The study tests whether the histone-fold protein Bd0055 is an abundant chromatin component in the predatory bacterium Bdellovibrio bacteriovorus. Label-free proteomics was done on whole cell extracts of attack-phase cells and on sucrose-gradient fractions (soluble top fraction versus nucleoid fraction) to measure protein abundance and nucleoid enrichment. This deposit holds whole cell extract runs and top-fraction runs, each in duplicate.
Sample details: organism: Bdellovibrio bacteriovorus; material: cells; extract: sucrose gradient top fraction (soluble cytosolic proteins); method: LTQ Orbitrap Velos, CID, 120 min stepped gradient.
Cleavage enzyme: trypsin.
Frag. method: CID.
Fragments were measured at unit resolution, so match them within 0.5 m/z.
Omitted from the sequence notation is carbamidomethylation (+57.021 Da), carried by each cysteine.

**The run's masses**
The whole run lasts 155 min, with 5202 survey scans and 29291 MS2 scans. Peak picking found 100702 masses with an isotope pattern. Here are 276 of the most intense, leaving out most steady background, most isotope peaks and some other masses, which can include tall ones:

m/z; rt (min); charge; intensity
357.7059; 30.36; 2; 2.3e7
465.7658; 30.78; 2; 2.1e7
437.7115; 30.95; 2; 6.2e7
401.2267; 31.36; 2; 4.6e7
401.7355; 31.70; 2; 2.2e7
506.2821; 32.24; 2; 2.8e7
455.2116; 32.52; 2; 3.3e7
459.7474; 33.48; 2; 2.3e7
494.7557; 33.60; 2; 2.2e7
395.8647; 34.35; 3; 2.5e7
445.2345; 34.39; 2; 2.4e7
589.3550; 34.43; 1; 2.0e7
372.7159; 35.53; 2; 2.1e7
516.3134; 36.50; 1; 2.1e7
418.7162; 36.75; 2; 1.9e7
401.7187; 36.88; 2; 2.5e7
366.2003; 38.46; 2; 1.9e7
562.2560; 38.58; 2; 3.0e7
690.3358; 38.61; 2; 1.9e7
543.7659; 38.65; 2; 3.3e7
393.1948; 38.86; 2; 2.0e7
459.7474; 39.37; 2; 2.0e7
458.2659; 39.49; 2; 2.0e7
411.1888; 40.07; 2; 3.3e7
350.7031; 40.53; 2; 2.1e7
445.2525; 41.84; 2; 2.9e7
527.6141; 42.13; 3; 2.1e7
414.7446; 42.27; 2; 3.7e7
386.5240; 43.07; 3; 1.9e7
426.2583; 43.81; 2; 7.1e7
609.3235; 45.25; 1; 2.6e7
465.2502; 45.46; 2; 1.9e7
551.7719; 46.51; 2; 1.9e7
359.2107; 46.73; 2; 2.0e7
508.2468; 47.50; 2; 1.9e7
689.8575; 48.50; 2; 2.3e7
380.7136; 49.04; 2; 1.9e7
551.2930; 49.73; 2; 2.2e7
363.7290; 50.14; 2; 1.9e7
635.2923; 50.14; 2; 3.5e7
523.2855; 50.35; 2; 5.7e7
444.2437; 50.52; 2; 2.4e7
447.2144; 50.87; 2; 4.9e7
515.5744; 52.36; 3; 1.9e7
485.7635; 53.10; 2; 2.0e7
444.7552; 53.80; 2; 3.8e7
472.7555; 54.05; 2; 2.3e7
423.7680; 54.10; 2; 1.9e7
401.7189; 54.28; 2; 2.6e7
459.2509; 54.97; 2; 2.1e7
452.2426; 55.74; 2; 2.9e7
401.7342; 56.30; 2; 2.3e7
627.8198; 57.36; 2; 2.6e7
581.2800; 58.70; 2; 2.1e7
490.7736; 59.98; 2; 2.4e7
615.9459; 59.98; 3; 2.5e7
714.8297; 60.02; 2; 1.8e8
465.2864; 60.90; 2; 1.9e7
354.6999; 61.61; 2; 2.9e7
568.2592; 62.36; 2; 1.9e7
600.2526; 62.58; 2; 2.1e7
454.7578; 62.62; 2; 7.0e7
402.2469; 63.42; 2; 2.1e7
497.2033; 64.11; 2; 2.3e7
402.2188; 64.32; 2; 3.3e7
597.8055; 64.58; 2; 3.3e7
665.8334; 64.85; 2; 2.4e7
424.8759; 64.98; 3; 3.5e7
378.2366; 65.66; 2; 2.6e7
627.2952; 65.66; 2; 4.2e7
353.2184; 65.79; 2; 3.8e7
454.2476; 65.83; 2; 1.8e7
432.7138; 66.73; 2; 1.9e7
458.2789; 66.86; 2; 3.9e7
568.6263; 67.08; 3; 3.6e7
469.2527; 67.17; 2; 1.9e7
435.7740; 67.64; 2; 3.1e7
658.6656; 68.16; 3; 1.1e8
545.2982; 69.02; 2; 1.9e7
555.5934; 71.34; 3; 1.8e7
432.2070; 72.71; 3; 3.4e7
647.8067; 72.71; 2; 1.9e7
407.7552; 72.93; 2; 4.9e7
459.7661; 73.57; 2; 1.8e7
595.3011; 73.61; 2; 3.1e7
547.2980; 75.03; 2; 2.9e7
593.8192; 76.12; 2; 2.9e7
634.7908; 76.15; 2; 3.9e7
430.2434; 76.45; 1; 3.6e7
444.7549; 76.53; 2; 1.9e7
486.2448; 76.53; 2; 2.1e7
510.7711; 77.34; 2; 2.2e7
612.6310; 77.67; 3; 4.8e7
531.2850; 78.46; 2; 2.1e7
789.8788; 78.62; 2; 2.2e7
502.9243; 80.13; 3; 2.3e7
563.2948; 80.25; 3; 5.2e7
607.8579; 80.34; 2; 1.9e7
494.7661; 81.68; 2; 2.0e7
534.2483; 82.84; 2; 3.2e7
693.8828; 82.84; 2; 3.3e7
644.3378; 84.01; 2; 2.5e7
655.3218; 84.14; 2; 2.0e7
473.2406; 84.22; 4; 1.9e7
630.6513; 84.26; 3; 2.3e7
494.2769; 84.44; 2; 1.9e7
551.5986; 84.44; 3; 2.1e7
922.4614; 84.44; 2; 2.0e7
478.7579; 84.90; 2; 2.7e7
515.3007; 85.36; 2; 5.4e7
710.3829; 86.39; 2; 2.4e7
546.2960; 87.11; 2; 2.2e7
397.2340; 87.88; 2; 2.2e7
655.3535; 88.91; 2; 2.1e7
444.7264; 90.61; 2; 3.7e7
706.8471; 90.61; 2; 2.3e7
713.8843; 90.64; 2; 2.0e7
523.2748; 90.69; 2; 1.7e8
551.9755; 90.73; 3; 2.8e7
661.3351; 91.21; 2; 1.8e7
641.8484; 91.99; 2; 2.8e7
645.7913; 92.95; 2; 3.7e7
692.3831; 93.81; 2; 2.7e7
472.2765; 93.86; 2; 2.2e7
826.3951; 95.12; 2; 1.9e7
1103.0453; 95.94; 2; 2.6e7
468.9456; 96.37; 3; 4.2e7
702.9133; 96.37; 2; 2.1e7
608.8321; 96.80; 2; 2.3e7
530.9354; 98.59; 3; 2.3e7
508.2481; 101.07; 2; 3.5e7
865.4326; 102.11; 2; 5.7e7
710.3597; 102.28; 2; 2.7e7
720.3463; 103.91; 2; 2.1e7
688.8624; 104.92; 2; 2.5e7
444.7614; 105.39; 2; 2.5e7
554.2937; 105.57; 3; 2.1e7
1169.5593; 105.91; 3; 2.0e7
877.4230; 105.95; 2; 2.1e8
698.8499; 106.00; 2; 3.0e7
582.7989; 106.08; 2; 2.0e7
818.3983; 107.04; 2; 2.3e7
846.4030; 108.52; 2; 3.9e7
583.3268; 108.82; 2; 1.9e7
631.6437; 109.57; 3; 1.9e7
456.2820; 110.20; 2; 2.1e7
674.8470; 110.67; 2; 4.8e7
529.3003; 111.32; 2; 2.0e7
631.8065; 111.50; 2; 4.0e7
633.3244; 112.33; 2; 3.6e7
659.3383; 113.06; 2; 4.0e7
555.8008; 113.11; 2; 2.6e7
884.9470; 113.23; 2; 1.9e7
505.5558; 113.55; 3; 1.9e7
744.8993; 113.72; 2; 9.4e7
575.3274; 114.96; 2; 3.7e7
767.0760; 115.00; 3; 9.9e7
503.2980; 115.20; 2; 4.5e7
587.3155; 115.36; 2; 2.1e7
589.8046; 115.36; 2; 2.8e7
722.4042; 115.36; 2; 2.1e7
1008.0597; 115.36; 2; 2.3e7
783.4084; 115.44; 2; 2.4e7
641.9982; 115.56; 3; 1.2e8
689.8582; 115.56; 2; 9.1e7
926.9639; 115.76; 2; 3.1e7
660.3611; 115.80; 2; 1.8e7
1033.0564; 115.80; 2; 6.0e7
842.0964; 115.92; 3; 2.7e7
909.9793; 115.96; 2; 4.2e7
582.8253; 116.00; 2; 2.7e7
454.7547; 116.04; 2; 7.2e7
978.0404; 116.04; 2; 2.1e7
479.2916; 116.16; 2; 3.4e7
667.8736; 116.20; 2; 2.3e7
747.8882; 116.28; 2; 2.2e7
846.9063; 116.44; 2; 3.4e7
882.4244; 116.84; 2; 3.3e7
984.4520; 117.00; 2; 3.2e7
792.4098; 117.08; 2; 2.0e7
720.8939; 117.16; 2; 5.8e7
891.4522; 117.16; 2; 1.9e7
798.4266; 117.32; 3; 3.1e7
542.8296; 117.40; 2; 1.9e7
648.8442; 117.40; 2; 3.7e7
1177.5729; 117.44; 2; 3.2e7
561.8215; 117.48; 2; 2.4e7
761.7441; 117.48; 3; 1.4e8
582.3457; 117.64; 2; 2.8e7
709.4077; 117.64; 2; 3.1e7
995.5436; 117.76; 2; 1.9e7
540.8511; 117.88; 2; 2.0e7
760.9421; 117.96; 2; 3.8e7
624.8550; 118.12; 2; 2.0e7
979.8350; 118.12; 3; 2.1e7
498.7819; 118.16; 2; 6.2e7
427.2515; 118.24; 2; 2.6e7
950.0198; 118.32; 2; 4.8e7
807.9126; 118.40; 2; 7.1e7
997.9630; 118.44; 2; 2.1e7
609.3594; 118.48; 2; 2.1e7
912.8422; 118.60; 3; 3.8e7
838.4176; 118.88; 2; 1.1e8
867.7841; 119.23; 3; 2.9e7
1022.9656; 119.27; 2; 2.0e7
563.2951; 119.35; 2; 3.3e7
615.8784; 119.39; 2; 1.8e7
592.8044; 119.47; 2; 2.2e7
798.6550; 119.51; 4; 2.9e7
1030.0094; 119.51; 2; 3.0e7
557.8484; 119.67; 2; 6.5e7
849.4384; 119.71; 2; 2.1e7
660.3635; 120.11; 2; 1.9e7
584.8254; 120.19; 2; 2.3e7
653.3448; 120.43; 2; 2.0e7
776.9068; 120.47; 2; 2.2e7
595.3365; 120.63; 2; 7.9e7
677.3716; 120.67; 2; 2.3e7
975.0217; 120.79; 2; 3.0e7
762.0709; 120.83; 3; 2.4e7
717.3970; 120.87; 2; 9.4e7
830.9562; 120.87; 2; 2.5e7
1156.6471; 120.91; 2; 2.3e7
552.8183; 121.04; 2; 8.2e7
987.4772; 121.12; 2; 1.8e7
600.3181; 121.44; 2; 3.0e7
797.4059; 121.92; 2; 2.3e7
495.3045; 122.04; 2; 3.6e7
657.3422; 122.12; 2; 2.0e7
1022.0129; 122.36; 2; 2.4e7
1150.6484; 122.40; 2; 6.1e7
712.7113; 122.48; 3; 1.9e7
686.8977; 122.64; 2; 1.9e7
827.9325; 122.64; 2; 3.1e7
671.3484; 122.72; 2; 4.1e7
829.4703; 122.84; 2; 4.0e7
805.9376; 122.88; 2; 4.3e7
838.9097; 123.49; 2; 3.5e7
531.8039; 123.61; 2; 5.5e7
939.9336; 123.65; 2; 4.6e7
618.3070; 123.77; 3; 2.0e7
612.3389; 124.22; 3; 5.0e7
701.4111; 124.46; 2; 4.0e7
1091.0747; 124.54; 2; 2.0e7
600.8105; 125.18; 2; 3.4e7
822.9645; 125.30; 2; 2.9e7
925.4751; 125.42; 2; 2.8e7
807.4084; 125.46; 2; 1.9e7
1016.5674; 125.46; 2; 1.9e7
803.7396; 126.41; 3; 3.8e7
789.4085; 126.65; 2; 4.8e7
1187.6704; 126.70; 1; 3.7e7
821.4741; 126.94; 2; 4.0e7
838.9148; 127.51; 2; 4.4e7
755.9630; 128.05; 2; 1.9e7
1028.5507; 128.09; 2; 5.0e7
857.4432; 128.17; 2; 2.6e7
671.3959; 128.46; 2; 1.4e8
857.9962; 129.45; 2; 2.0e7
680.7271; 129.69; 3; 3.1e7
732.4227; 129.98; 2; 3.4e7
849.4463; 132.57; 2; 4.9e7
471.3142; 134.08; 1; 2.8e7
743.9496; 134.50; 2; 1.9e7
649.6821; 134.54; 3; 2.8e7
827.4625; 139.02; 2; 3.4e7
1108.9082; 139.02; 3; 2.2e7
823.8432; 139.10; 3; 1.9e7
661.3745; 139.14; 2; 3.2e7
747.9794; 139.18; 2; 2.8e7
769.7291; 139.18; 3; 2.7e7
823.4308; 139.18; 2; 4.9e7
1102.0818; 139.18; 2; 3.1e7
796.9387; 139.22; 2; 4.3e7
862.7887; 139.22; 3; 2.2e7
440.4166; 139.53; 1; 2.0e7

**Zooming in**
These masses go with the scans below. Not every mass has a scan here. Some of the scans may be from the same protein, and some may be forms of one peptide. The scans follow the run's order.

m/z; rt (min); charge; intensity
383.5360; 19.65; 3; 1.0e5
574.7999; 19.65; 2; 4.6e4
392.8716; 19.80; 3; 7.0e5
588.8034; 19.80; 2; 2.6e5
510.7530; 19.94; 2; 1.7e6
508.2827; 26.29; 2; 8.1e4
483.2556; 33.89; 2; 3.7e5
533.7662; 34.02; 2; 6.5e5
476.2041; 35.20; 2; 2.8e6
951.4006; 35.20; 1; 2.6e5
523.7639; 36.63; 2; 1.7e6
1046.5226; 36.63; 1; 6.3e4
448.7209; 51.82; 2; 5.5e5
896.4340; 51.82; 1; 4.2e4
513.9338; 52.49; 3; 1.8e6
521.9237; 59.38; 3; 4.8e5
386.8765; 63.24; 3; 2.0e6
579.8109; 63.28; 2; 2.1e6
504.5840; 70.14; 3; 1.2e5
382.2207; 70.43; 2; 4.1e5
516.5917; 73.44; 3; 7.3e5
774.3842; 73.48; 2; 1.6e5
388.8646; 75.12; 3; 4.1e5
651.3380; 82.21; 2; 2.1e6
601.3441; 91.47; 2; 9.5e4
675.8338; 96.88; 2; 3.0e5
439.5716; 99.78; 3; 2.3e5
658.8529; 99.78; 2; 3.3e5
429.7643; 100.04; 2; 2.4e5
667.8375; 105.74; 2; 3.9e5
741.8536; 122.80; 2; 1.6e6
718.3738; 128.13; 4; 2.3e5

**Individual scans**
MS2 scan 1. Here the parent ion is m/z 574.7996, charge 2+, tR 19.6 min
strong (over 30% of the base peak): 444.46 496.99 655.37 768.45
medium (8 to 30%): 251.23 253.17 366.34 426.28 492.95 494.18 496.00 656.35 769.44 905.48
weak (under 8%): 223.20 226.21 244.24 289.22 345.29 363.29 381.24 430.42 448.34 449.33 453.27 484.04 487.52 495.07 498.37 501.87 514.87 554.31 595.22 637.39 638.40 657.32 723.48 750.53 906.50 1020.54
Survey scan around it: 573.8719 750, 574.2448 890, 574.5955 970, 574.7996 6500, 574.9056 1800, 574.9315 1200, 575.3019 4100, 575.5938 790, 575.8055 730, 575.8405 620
Possible peptides:
1) KDHLTGAHNR [0.99]
Protein: diguanylate cyclase (Bd1434, Q6MN29)
Ion assignments:
289.22	y2
426.28	y3
554.31	y5
655.37	y6
768.45	y7
905.48	y8
453.27	y8++
1020.54	y9
244.24	b2
381.24	b3
494.18	b4
595.22	b5
723.48	b7
637.39	y6-H2O
750.53	y7-H2O
444.46	y8-H2O++
226.21	b2-H2O
363.29	b3-H2O
495.07	b4 isotope
656.35	y6 isotope
769.44	y7 isotope
906.50	y8 isotope

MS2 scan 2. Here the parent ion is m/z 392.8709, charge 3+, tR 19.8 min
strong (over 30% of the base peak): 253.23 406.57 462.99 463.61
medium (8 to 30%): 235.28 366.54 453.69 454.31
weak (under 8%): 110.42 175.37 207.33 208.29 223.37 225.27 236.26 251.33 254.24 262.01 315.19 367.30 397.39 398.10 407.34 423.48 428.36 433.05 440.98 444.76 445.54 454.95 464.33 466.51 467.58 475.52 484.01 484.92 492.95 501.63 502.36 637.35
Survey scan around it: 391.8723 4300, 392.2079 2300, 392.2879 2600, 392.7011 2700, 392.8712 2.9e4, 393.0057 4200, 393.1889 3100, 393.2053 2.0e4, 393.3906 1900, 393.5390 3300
Possible peptides:
1) DHLTGAHNRR [0.99]
Protein: diguanylate cyclase (Bd1434, Q6MN29)
Ion assignments:
175.37	y1
445.54	y3
406.57	y7++
462.99	y8++
253.23	b2
366.54	b3
467.58	b4
235.28	b2-H2O

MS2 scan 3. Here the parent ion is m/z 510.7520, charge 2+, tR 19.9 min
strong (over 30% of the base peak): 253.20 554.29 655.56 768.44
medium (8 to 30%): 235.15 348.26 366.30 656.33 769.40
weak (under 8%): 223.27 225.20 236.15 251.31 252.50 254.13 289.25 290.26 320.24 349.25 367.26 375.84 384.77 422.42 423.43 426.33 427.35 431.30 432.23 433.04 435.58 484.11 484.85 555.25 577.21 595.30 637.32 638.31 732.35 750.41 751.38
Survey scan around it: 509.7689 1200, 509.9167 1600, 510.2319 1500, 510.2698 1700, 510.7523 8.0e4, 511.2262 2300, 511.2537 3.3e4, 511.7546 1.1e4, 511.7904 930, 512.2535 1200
Relative to scan 1, this peptide measures about 128.10 Da lighter. Shared peaks include scan 1's y2, y3, y5, y6 and y7. Moved by the same mass: that scan's b3 to 253.20 (b2 here), b4 to 366.30 (b3 here), b7 to 595.30 (b6 here).
Possible peptides:
1) DHLTGAHNR [0.99]
Protein: diguanylate cyclase (Bd1434, Q6MN29)
Ion assignments:
289.25	y2
426.33	y3
554.29	y5
655.56	y6
768.44	y7
384.77	y7++
253.20	b2
366.30	b3
595.30	b6
637.32	y6-H2O
750.41	y7-H2O
235.15	b2-H2O
348.26	b3-H2O
225.20	a2
367.26	b3 isotope
427.35	y3 isotope
555.25	y5 isotope
769.40	y7 isotope

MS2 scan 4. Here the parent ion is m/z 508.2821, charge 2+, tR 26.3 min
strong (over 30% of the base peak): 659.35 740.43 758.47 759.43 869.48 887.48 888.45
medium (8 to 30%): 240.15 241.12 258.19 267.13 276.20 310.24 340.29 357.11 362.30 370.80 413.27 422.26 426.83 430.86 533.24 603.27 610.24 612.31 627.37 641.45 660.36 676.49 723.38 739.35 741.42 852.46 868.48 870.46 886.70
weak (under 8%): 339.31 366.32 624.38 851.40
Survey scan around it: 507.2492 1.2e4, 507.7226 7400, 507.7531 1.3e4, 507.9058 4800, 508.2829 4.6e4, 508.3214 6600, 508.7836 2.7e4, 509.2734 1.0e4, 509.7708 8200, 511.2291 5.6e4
Possible peptides:
1) KEVFVHEK [0.99]
Protein: diguanylate cyclase (Bd1434, Q6MN29)
Ion assignments:
276.20	y2
413.27	y3
659.35	y5
758.47	y6
887.48	y7
258.19	b2
357.11	b3
603.27	b5
740.43	b6
869.48	b7
240.15	b2-H2O
339.31	b3-H2O
340.29	b3-NH3
723.38	b6-NH3
851.40	b7-H2O
852.46	b7-NH3
370.80	b6++ or y6-H2O++
660.36	y5 isotope
759.43	y6 isotope
888.45	y7 isotope

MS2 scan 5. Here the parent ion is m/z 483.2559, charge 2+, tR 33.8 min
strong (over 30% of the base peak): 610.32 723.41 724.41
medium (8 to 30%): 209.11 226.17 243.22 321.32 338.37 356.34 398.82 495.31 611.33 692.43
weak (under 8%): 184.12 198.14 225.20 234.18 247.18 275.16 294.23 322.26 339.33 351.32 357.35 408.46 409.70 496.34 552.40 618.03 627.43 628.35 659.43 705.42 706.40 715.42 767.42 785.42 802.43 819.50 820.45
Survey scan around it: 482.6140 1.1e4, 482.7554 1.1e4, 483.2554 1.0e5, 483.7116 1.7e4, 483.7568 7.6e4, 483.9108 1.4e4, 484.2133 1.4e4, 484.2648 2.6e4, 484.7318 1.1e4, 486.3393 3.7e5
Possible peptides:
1) NKLDNFSK [0.99]
Protein: diguanylate cyclase (Bd1434, Q6MN29)
Ion assignments:
234.18	y2
495.31	y4
610.32	y5
723.41	y6
243.22	b2
356.34	b3
819.50	b7
705.42	y6-H2O
225.20	b2-H2O
226.17	b2-NH3
338.37	b3-H2O
715.42	b6-NH3
802.43	b7-NH3
357.35	b3 isotope
496.34	y4 isotope
611.33	y5 isotope
724.41	y6 isotope

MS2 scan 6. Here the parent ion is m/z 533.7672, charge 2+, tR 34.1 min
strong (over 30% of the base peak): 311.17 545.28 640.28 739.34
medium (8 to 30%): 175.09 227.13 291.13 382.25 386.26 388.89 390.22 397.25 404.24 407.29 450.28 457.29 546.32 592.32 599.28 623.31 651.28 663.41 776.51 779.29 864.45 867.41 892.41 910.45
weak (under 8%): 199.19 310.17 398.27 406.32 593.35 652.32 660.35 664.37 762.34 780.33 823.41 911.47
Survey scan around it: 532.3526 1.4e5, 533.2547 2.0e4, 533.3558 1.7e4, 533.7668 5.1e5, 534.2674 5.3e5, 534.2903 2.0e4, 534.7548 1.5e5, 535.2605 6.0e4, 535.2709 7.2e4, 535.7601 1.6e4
Possible peptides:
1) RSYDEQIR [0.99]
Protein: diguanylate cyclase (Bd1434, Q6MN29)
Ion assignments:
175.09	y1
545.28	y4
660.35	y5
823.41	y6
910.45	y7
407.29	b3
651.28	b5
779.29	b6
892.41	b7
227.13	b2-NH3
390.22	b3-NH3
762.34	b6-NH3
623.31	a5
864.45	a7
546.32	y4 isotope
652.32	b5 isotope
780.33	b6 isotope
911.47	y7 isotope

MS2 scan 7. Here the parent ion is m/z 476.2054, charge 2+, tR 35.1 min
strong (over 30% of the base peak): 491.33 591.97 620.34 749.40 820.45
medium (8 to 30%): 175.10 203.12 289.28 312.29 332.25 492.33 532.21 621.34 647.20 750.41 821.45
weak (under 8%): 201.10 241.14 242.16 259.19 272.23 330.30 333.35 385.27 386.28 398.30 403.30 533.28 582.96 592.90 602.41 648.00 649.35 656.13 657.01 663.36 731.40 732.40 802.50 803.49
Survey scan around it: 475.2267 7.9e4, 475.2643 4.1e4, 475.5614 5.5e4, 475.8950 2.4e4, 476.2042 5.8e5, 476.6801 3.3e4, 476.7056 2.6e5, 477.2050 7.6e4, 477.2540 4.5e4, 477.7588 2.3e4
Possible peptides:
1) MAEEAMNR [0.99]
Protein: diguanylate cyclase (Bd1434, Q6MN29)
Ion assignments:
289.28	y2
491.33	y4
620.34	y5
749.40	y6
820.45	y7
203.12	b2
332.25	b3
532.21	b5
663.36	b6
272.23	y2-NH3
403.30	y3-NH3
602.41	y5-H2O
731.40	y6-H2O
802.50	y7-H2O
175.10	y1 or a2
492.33	y4 isotope
533.28	b5 isotope
621.34	y5 isotope
750.41	y6 isotope
821.45	y7 isotope

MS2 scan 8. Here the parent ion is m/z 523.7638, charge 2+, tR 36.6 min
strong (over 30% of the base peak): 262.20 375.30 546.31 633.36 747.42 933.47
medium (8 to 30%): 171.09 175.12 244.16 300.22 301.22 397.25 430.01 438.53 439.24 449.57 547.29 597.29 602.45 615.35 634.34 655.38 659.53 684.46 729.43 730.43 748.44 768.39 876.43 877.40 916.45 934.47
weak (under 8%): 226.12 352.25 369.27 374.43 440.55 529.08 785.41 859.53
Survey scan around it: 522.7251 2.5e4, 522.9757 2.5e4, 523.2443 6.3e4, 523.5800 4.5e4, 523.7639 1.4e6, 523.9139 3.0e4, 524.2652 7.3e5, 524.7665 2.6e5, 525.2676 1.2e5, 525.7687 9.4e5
Possible peptides:
1) IGENSGNISR [0.99]
Protein: Nitrogen assimilation regulatory protein NtrX (ntrX, Q6MIW1)
Ion assignments:
175.12	y1
262.20	y2
375.30	y3
546.31	y5
633.36	y6
747.42	y7
374.43	y7++
876.43	y8
933.47	y9
171.09	b2
300.22	b3
785.41	b8
244.16	y2-H2O
615.35	y6-H2O
729.43	y7-H2O
730.43	y7-NH3
859.53	y8-NH3
916.45	y9-NH3
397.25	b4-NH3
655.38	b7-NH3
768.39	b8-NH3
547.29	y5 isotope
634.34	y6 isotope
748.44	y7 isotope
877.40	y8 isotope
934.47	y9 isotope

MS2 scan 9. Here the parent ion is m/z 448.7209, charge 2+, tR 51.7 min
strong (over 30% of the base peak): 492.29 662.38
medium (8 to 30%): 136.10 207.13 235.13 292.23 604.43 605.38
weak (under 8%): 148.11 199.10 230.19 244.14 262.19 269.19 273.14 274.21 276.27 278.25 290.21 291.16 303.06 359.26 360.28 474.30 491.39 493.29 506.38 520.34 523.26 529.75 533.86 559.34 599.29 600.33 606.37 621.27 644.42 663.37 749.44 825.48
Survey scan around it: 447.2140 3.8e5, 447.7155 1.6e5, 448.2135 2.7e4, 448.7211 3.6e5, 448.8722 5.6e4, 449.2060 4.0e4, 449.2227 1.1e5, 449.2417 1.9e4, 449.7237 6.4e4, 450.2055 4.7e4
Possible peptides:
1) AYGIDTKE [0.99]
Protein: Nitrogen assimilation regulatory protein NtrX (ntrX, Q6MIW1)
Ion assignments:
148.11	y1
276.27	y2
492.29	y4
605.38	y5
662.38	y6
235.13	b2
292.23	b3
520.34	b5
749.44	b7
359.26	y3-H2O
474.30	y4-H2O
644.42	y6-H2O
207.13	a2
136.10	imm(Y)
493.29	y4 isotope
606.37	y5 isotope
663.37	y6 isotope

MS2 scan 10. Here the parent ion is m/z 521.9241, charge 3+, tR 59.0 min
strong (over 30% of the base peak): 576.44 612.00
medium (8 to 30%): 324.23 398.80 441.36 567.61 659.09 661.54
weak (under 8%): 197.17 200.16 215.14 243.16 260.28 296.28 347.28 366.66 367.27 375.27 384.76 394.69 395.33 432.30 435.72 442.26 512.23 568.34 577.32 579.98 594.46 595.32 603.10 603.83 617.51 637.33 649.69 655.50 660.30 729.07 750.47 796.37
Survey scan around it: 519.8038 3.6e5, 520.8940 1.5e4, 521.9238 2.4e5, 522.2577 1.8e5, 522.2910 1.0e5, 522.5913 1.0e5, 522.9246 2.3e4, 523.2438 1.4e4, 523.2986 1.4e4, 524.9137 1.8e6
Possible peptides:
1) ELVAQNIHYM[Oxidation]SSR [0.99]
Protein: Nitrogen assimilation regulatory protein NtrX (ntrX, Q6MIW1)
Ion assignments:
659.09	y5
796.37	y6
398.80	y6++
576.44	y9++
612.00	y10++
661.54	y11++
441.36	y11+++
243.16	b2
324.23	b3-H2O
395.33	b4-H2O
567.61	y9-H2O++ or y9-NH3++

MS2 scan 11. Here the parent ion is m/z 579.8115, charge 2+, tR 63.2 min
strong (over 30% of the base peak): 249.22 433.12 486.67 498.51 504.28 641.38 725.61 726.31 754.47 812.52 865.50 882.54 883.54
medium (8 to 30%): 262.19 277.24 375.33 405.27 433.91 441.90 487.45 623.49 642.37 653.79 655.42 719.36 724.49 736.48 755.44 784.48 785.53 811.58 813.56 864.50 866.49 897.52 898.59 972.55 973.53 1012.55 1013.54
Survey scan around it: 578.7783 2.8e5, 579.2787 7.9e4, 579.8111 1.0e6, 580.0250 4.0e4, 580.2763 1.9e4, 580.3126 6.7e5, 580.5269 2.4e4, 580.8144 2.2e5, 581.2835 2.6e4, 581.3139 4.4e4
Possible peptides:
1) YLQLHEIDK [0.99]
Protein: diguanylate cyclase (Bd1434, Q6MN29)
Ion assignments:
262.19	y2
375.33	y3
504.28	y4
641.38	y5
754.47	y6
882.54	y7
441.90	y7++
498.51	y8++
277.24	b2
405.27	b3
655.42	b5
784.48	b6
897.52	b7
1012.55	b8
736.48	y6-H2O
864.50	y7-H2O
865.50	y7-NH3
249.22	a2
642.37	y5 isotope
755.44	y6 isotope
785.53	b6 isotope
866.49	y7-NH3 isotope
883.54	y7 isotope
898.59	b7 isotope
1013.54	b8 isotope

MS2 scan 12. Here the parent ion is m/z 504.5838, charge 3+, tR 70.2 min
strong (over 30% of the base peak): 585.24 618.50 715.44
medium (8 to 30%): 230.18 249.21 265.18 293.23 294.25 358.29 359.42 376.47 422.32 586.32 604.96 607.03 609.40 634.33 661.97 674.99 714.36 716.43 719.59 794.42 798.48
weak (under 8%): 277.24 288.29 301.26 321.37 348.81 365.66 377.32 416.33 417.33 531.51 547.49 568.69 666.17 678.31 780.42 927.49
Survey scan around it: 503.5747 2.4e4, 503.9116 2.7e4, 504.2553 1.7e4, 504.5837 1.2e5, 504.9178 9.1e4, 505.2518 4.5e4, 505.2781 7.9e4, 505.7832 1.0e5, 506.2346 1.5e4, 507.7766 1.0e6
Possible peptides:
1) YLVHDGLEYTSSK [0.99]
Protein: Lipoprotein (Bd3634, Q6MHB6)
Ion assignments:
321.37	y3
422.32	y4
585.24	y5
293.23	y5++
714.36	y6
568.69	y10++
618.50	y11++
674.99	y12++
277.24	b2
798.48	b7
927.49	b8
348.81	y6-H2O++
609.40	y11-H2O++
780.42	b7-H2O
249.21	a2
586.32	y5 isotope

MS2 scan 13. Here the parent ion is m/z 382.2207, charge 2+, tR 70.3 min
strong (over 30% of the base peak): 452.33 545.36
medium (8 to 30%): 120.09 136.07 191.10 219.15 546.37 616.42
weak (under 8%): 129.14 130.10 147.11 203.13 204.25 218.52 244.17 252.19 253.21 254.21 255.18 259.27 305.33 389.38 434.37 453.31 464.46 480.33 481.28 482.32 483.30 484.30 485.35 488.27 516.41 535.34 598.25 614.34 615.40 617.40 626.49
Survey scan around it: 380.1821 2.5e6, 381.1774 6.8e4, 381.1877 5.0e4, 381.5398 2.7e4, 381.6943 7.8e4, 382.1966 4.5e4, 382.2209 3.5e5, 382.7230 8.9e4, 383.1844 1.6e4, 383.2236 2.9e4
Possible peptides:
1) FAGLIDK [0.90]
Protein: Nitrogen assimilation regulatory protein NtrX (ntrX, Q6MIW1)
Ion assignments:
147.11	y1
488.27	y4
545.36	y5
616.42	y6
219.15	b2
617.40	b6
191.10	a2
546.37	y5 isotope

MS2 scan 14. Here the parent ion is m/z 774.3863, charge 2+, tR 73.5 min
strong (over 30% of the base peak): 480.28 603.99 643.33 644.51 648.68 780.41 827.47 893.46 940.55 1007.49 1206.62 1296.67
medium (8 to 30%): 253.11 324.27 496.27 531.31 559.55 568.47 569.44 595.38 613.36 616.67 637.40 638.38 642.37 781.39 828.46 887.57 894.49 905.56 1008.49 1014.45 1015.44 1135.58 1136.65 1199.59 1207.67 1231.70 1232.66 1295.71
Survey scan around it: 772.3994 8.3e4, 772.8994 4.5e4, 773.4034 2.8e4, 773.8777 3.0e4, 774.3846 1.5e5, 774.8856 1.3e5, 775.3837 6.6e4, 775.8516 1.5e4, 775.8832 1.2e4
Against scan 10, this peptide measures about 15.99 Da lighter. Moved by the same mass, divided by the ion's charge: that scan's y5 to 643.33, y6 to 780.41, y9++ to 568.47, y10++ to 603.99.
Possible peptides:
1) ELVAQNIHYMSSR [0.99]
Protein: Nitrogen assimilation regulatory protein NtrX (ntrX, Q6MIW1)
Ion assignments:
480.28	y4
643.33	y5
780.41	y6
893.46	y7
1007.49	y8
1135.58	y9
568.47	y9++
1206.62	y10
603.99	y10++
905.56	b8
1199.59	b10
559.55	y9-H2O++
324.27	b3-H2O
637.40	b6-H2O
887.57	b8-H2O
644.51	y5 isotope
781.39	y6 isotope
894.49	y7 isotope
1008.49	y8 isotope
1136.65	y9 isotope
1207.67	y10 isotope

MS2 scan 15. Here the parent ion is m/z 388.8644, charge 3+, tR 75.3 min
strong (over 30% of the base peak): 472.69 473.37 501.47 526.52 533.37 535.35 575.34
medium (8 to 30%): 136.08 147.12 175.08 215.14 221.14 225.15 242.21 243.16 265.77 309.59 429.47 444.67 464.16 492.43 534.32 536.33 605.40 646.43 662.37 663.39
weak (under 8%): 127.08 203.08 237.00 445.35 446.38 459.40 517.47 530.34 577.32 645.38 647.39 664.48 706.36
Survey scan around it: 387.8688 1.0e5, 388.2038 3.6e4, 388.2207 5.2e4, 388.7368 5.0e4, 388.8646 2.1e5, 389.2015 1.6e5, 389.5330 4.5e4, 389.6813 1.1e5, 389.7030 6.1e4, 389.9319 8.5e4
Possible peptides:
1) YGSVLDAHFR [0.99]
Protein: Cell morphology protein (Bd2392, Q6MKJ6)
Ion assignments:
175.08	y1
459.40	y3
530.34	y4
265.77	y4++
645.38	y5
429.47	y7++
472.69	y8++
501.47	y9++
221.14	b2
706.36	b7
492.43	y9-H2O++
203.08	b2-H2O
136.08	imm(Y)

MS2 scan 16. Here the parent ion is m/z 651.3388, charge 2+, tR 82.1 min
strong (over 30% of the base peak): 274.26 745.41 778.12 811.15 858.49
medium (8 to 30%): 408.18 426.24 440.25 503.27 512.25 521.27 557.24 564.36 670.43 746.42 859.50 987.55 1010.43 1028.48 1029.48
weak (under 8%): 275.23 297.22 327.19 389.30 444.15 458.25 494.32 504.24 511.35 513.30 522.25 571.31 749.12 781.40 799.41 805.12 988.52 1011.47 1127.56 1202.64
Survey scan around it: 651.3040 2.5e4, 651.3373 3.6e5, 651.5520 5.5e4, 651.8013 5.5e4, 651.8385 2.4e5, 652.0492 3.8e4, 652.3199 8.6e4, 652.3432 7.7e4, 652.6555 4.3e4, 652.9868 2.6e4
Possible peptides:
1) VGGTELIENDVR [0.99]
Protein: Nitrogen assimilation regulatory protein NtrX (ntrX, Q6MIW1)
Ion assignments:
274.26	y2
389.30	y3
503.27	y4
745.41	y6
858.49	y7
987.55	y8
494.32	y8++
1202.64	y11
444.15	b5
557.24	b6
670.43	b7
799.41	b8
1028.48	b10
564.36	y10-H2O++
297.22	b4-H2O
426.24	b5-H2O
781.40	b8-H2O
1010.43	b10-H2O
504.24	y4 isotope
746.42	y6 isotope
859.50	y7 isotope
988.52	y8 isotope
1029.48	b10 isotope

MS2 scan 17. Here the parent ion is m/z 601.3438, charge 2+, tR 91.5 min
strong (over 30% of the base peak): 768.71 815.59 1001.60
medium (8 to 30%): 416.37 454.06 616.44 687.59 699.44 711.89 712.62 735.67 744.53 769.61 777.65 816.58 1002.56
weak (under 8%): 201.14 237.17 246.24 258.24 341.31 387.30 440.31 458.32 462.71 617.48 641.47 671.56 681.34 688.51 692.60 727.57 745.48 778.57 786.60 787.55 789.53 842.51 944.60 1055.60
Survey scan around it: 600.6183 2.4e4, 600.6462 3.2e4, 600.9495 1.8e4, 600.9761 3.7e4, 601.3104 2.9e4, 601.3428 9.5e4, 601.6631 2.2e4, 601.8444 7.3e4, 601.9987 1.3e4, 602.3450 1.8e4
Possible peptides:
1) SLGEAQISGIVK [0.99]
Protein: Chaperone protein ClpB (clpB, Q6MIV0)
Ion assignments:
246.24	y2
416.37	y4
616.44	y6
744.53	y7
815.59	y8
944.60	y9
1001.60	y10
201.14	b2
258.24	b3
387.30	b4
458.32	b5
699.44	b7
786.60	b8
1055.60	b11
341.31	y3-H2O
727.57	y7-NH3
440.31	b5-H2O
681.34	b7-H2O
617.48	y6 isotope
745.48	y7 isotope
816.58	y8 isotope
1002.56	y10 isotope

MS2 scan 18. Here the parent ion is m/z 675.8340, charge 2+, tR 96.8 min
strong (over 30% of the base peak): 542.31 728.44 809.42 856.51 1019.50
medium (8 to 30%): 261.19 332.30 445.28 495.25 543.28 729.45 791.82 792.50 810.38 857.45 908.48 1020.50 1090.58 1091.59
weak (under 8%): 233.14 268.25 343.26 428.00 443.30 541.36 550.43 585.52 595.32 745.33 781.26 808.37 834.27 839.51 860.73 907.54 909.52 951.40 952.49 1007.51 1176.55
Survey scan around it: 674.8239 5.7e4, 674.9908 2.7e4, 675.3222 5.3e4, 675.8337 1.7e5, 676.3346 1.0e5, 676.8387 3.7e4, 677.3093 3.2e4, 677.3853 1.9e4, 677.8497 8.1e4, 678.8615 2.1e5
Possible peptides:
1) M[Oxidation]LAYQWPGNVR [0.99]
Protein: Nitrogen assimilation regulatory protein NtrX (ntrX, Q6MIW1)
Ion assignments:
445.28	y4
542.31	y5
728.44	y6
856.51	y7
1019.50	y8
1090.58	y9
261.19	b2
332.30	b3
495.25	b4
809.42	b6
1176.55	b10
839.51	y7-NH3
792.50	b6-NH3
233.14	a2
595.32	a5
543.28	y5 isotope
729.45	y6 isotope
810.38	b6 isotope
857.45	y7 isotope
1020.50	y8 isotope
1091.59	y9 isotope

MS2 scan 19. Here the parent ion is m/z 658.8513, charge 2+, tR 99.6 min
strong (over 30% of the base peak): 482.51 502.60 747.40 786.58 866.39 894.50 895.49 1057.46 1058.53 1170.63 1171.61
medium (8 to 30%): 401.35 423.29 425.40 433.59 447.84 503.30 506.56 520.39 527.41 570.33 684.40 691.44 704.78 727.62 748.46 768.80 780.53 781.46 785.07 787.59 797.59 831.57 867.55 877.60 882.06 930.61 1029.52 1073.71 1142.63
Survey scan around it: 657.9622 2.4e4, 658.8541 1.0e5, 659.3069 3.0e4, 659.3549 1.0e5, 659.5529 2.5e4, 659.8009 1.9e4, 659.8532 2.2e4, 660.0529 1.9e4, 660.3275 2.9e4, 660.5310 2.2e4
Possible peptides:
1) SREFINFYLK [0.99]
Protein: diguanylate cyclase (Bd1434, Q6MN29)
Ion assignments:
423.29	y3
570.33	y4
684.40	y5
797.59	y6
1073.71	y8
747.40	b6
894.50	b7
447.84	b7++
1057.46	b8
1170.63	b9
503.30	b4-NH3
1029.52	a8
1142.63	a9
748.46	b6 isotope
895.49	b7 isotope
1058.53	b8 isotope
1171.61	b9 isotope

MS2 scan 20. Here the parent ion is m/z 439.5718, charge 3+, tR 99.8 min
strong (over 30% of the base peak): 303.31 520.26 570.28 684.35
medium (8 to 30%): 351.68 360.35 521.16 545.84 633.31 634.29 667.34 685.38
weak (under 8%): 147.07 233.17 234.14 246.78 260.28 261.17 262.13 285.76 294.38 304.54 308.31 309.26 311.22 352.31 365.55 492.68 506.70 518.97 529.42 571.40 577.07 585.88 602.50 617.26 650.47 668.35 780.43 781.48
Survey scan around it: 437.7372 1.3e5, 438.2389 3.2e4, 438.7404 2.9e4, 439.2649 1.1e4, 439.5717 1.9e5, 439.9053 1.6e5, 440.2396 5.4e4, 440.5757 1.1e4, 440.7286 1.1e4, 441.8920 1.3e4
Possible peptides:
1) SREFINFYLK [0.99]
Protein: diguanylate cyclase (Bd1434, Q6MN29)
Ion assignments:
147.07	y1
260.28	y2
570.28	y4
285.76	y4++
684.35	y5
520.26	b4
633.31	b5
529.42	b8++
585.88	b9++
667.34	y5-NH3
780.43	y6-NH3
521.16	b4 isotope
571.40	y4 isotope
634.29	b5 isotope
668.35	y5-NH3 isotope
685.38	y5 isotope

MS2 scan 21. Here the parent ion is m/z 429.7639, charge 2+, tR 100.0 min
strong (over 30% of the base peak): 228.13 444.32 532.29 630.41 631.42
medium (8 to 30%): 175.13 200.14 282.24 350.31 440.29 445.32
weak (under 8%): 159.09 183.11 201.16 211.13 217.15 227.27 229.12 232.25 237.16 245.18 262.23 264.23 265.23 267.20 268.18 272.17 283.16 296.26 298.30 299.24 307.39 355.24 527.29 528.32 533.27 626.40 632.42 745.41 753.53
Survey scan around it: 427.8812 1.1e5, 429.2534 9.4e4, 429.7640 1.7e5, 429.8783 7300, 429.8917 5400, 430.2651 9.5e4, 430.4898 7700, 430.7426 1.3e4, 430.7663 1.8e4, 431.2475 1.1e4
Possible peptides:
1) LNVIPFR [0.85]
Protein: Nitrogen assimilation regulatory protein NtrX (ntrX, Q6MIW1)
Ion assignments:
175.13	y1
532.29	y4
631.42	y5
745.41	y6
228.13	b2
440.29	b4
211.13	b2-NH3
200.14	a2
299.24	a3
533.27	y4 isotope
632.42	y5 isotope

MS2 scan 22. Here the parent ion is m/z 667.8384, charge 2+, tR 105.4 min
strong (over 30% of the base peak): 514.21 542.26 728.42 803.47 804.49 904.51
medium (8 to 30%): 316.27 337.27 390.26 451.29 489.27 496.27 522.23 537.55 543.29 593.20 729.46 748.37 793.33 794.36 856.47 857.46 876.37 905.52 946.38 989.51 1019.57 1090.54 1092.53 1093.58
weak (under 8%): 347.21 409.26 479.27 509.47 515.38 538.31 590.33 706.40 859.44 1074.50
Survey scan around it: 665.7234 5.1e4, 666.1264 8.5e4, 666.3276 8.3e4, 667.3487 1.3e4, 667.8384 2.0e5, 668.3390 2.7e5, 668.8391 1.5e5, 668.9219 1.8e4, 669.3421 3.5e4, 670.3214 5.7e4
Relative to scan 18, this peptide measures about 15.99 Da lighter. The peaks in common include scan 18's y5, y6, y7, y8 and y9. Shifted by that mass: scan 18's b3 to 316.27, b4 to 479.27, b6 to 793.33.
Possible peptides:
1) MLAYQWPGNVR [0.99]
Protein: Nitrogen assimilation regulatory protein NtrX (ntrX, Q6MIW1)
Ion assignments:
542.26	y5
728.42	y6
856.47	y7
1019.57	y8
1090.54	y9
316.27	b3
479.27	b4
793.33	b6
590.33	b5-NH3
451.29	a4
543.29	y5 isotope
729.46	y6 isotope
794.36	b6 isotope
857.46	y7 isotope

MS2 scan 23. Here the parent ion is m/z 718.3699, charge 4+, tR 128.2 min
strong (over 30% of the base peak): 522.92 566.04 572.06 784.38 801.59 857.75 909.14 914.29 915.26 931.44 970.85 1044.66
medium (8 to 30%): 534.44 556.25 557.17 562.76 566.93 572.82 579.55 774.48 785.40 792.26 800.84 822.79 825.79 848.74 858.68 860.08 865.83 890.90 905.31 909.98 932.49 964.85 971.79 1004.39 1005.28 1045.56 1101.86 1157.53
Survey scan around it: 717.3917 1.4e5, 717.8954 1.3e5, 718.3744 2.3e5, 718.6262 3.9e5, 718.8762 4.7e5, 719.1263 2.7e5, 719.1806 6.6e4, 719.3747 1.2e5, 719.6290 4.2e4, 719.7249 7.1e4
Possible peptides:
1) YLQLHEIDKDPM[Oxidation]TLIIM[Oxidation]DIDFFK [0.90]
Protein: diguanylate cyclase (Bd1434, Q6MN29)
Ion assignments:
556.25	y4
931.44	y7
522.92	y8++
1157.53	y9
822.79	y20+++
800.84	b13++
857.75	b14++
572.06	b14+++
914.29	b15++
970.85	b16++
1101.86	b18++
909.14	b22+++
784.38	y6 or b6
865.83	y14++ or y21+++
932.49	y7 isotope

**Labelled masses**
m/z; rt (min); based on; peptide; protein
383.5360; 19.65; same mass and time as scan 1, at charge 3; KDHLTGAHNR; diguanylate cyclase (Q6MN29)
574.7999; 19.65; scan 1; KDHLTGAHNR; diguanylate cyclase (Q6MN29)
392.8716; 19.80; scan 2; DHLTGAHNRR; diguanylate cyclase (Q6MN29)
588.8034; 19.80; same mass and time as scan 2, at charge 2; DHLTGAHNRR; diguanylate cyclase (Q6MN29)
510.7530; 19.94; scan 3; DHLTGAHNR; diguanylate cyclase (Q6MN29)
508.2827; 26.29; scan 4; KEVFVHEK; diguanylate cyclase (Q6MN29)
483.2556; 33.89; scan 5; NKLDNFSK; diguanylate cyclase (Q6MN29)
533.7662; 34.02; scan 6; RSYDEQIR; diguanylate cyclase (Q6MN29)
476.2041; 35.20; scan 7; MAEEAMNR; diguanylate cyclase (Q6MN29)
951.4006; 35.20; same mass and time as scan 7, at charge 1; MAEEAMNR; diguanylate cyclase (Q6MN29)
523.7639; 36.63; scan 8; IGENSGNISR; ntrX
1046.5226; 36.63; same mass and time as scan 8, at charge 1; IGENSGNISR; ntrX
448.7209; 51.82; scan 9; AYGIDTKE; ntrX
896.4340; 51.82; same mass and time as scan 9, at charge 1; AYGIDTKE; ntrX
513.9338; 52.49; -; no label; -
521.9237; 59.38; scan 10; ELVAQNIHYM[Oxidation]SSR; ntrX
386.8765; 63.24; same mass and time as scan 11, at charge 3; YLQLHEIDK; diguanylate cyclase (Q6MN29)
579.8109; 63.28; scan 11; YLQLHEIDK; diguanylate cyclase (Q6MN29)
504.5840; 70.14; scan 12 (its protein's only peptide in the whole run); YLVHDGLEYTSSK; Lipoprotein (Q6MHB6) (rests on one peptide)
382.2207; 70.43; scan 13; FAGLIDK; ntrX
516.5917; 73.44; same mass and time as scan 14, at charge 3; ELVAQNIHYMSSR; ntrX
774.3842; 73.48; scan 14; ELVAQNIHYMSSR; ntrX
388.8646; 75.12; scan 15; YGSVLDAHFR; Cell morphology protein (Q6MKJ6)
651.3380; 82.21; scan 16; VGGTELIENDVR; ntrX
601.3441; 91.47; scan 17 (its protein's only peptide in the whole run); SLGEAQISGIVK; clpB (rests on one peptide)
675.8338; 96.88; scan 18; M[Oxidation]LAYQWPGNVR; ntrX
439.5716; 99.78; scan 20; SREFINFYLK; diguanylate cyclase (Q6MN29)
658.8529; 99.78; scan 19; SREFINFYLK; diguanylate cyclase (Q6MN29)
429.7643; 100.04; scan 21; LNVIPFR; ntrX
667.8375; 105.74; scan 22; MLAYQWPGNVR; ntrX
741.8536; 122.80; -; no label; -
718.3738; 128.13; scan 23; YLQLHEIDKDPM[Oxidation]TLIIM[Oxidation]DIDFFK; diguanylate cyclase (Q6MN29)

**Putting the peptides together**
- Scans 1, 2, 3, 4, 5, 6, 7, 11, 19, 20 and 23: 10 peptides of diguanylate cyclase (Bd1434, Q6MN29). These scans cover residues 101-108, 195-204, 240-257, 259-281, 337-344 and 347-354 of its 408 residues.
- Scans 8, 9, 10, 13, 14, 16, 18, 21 and 22: 7 peptides of Nitrogen assimilation regulatory protein NtrX (ntrX, Q6MIW1). These scans cover residues 179-191, 268-279, 305-311, 352-362, 387-393, 423-432 and 450-457 of its 457 residues.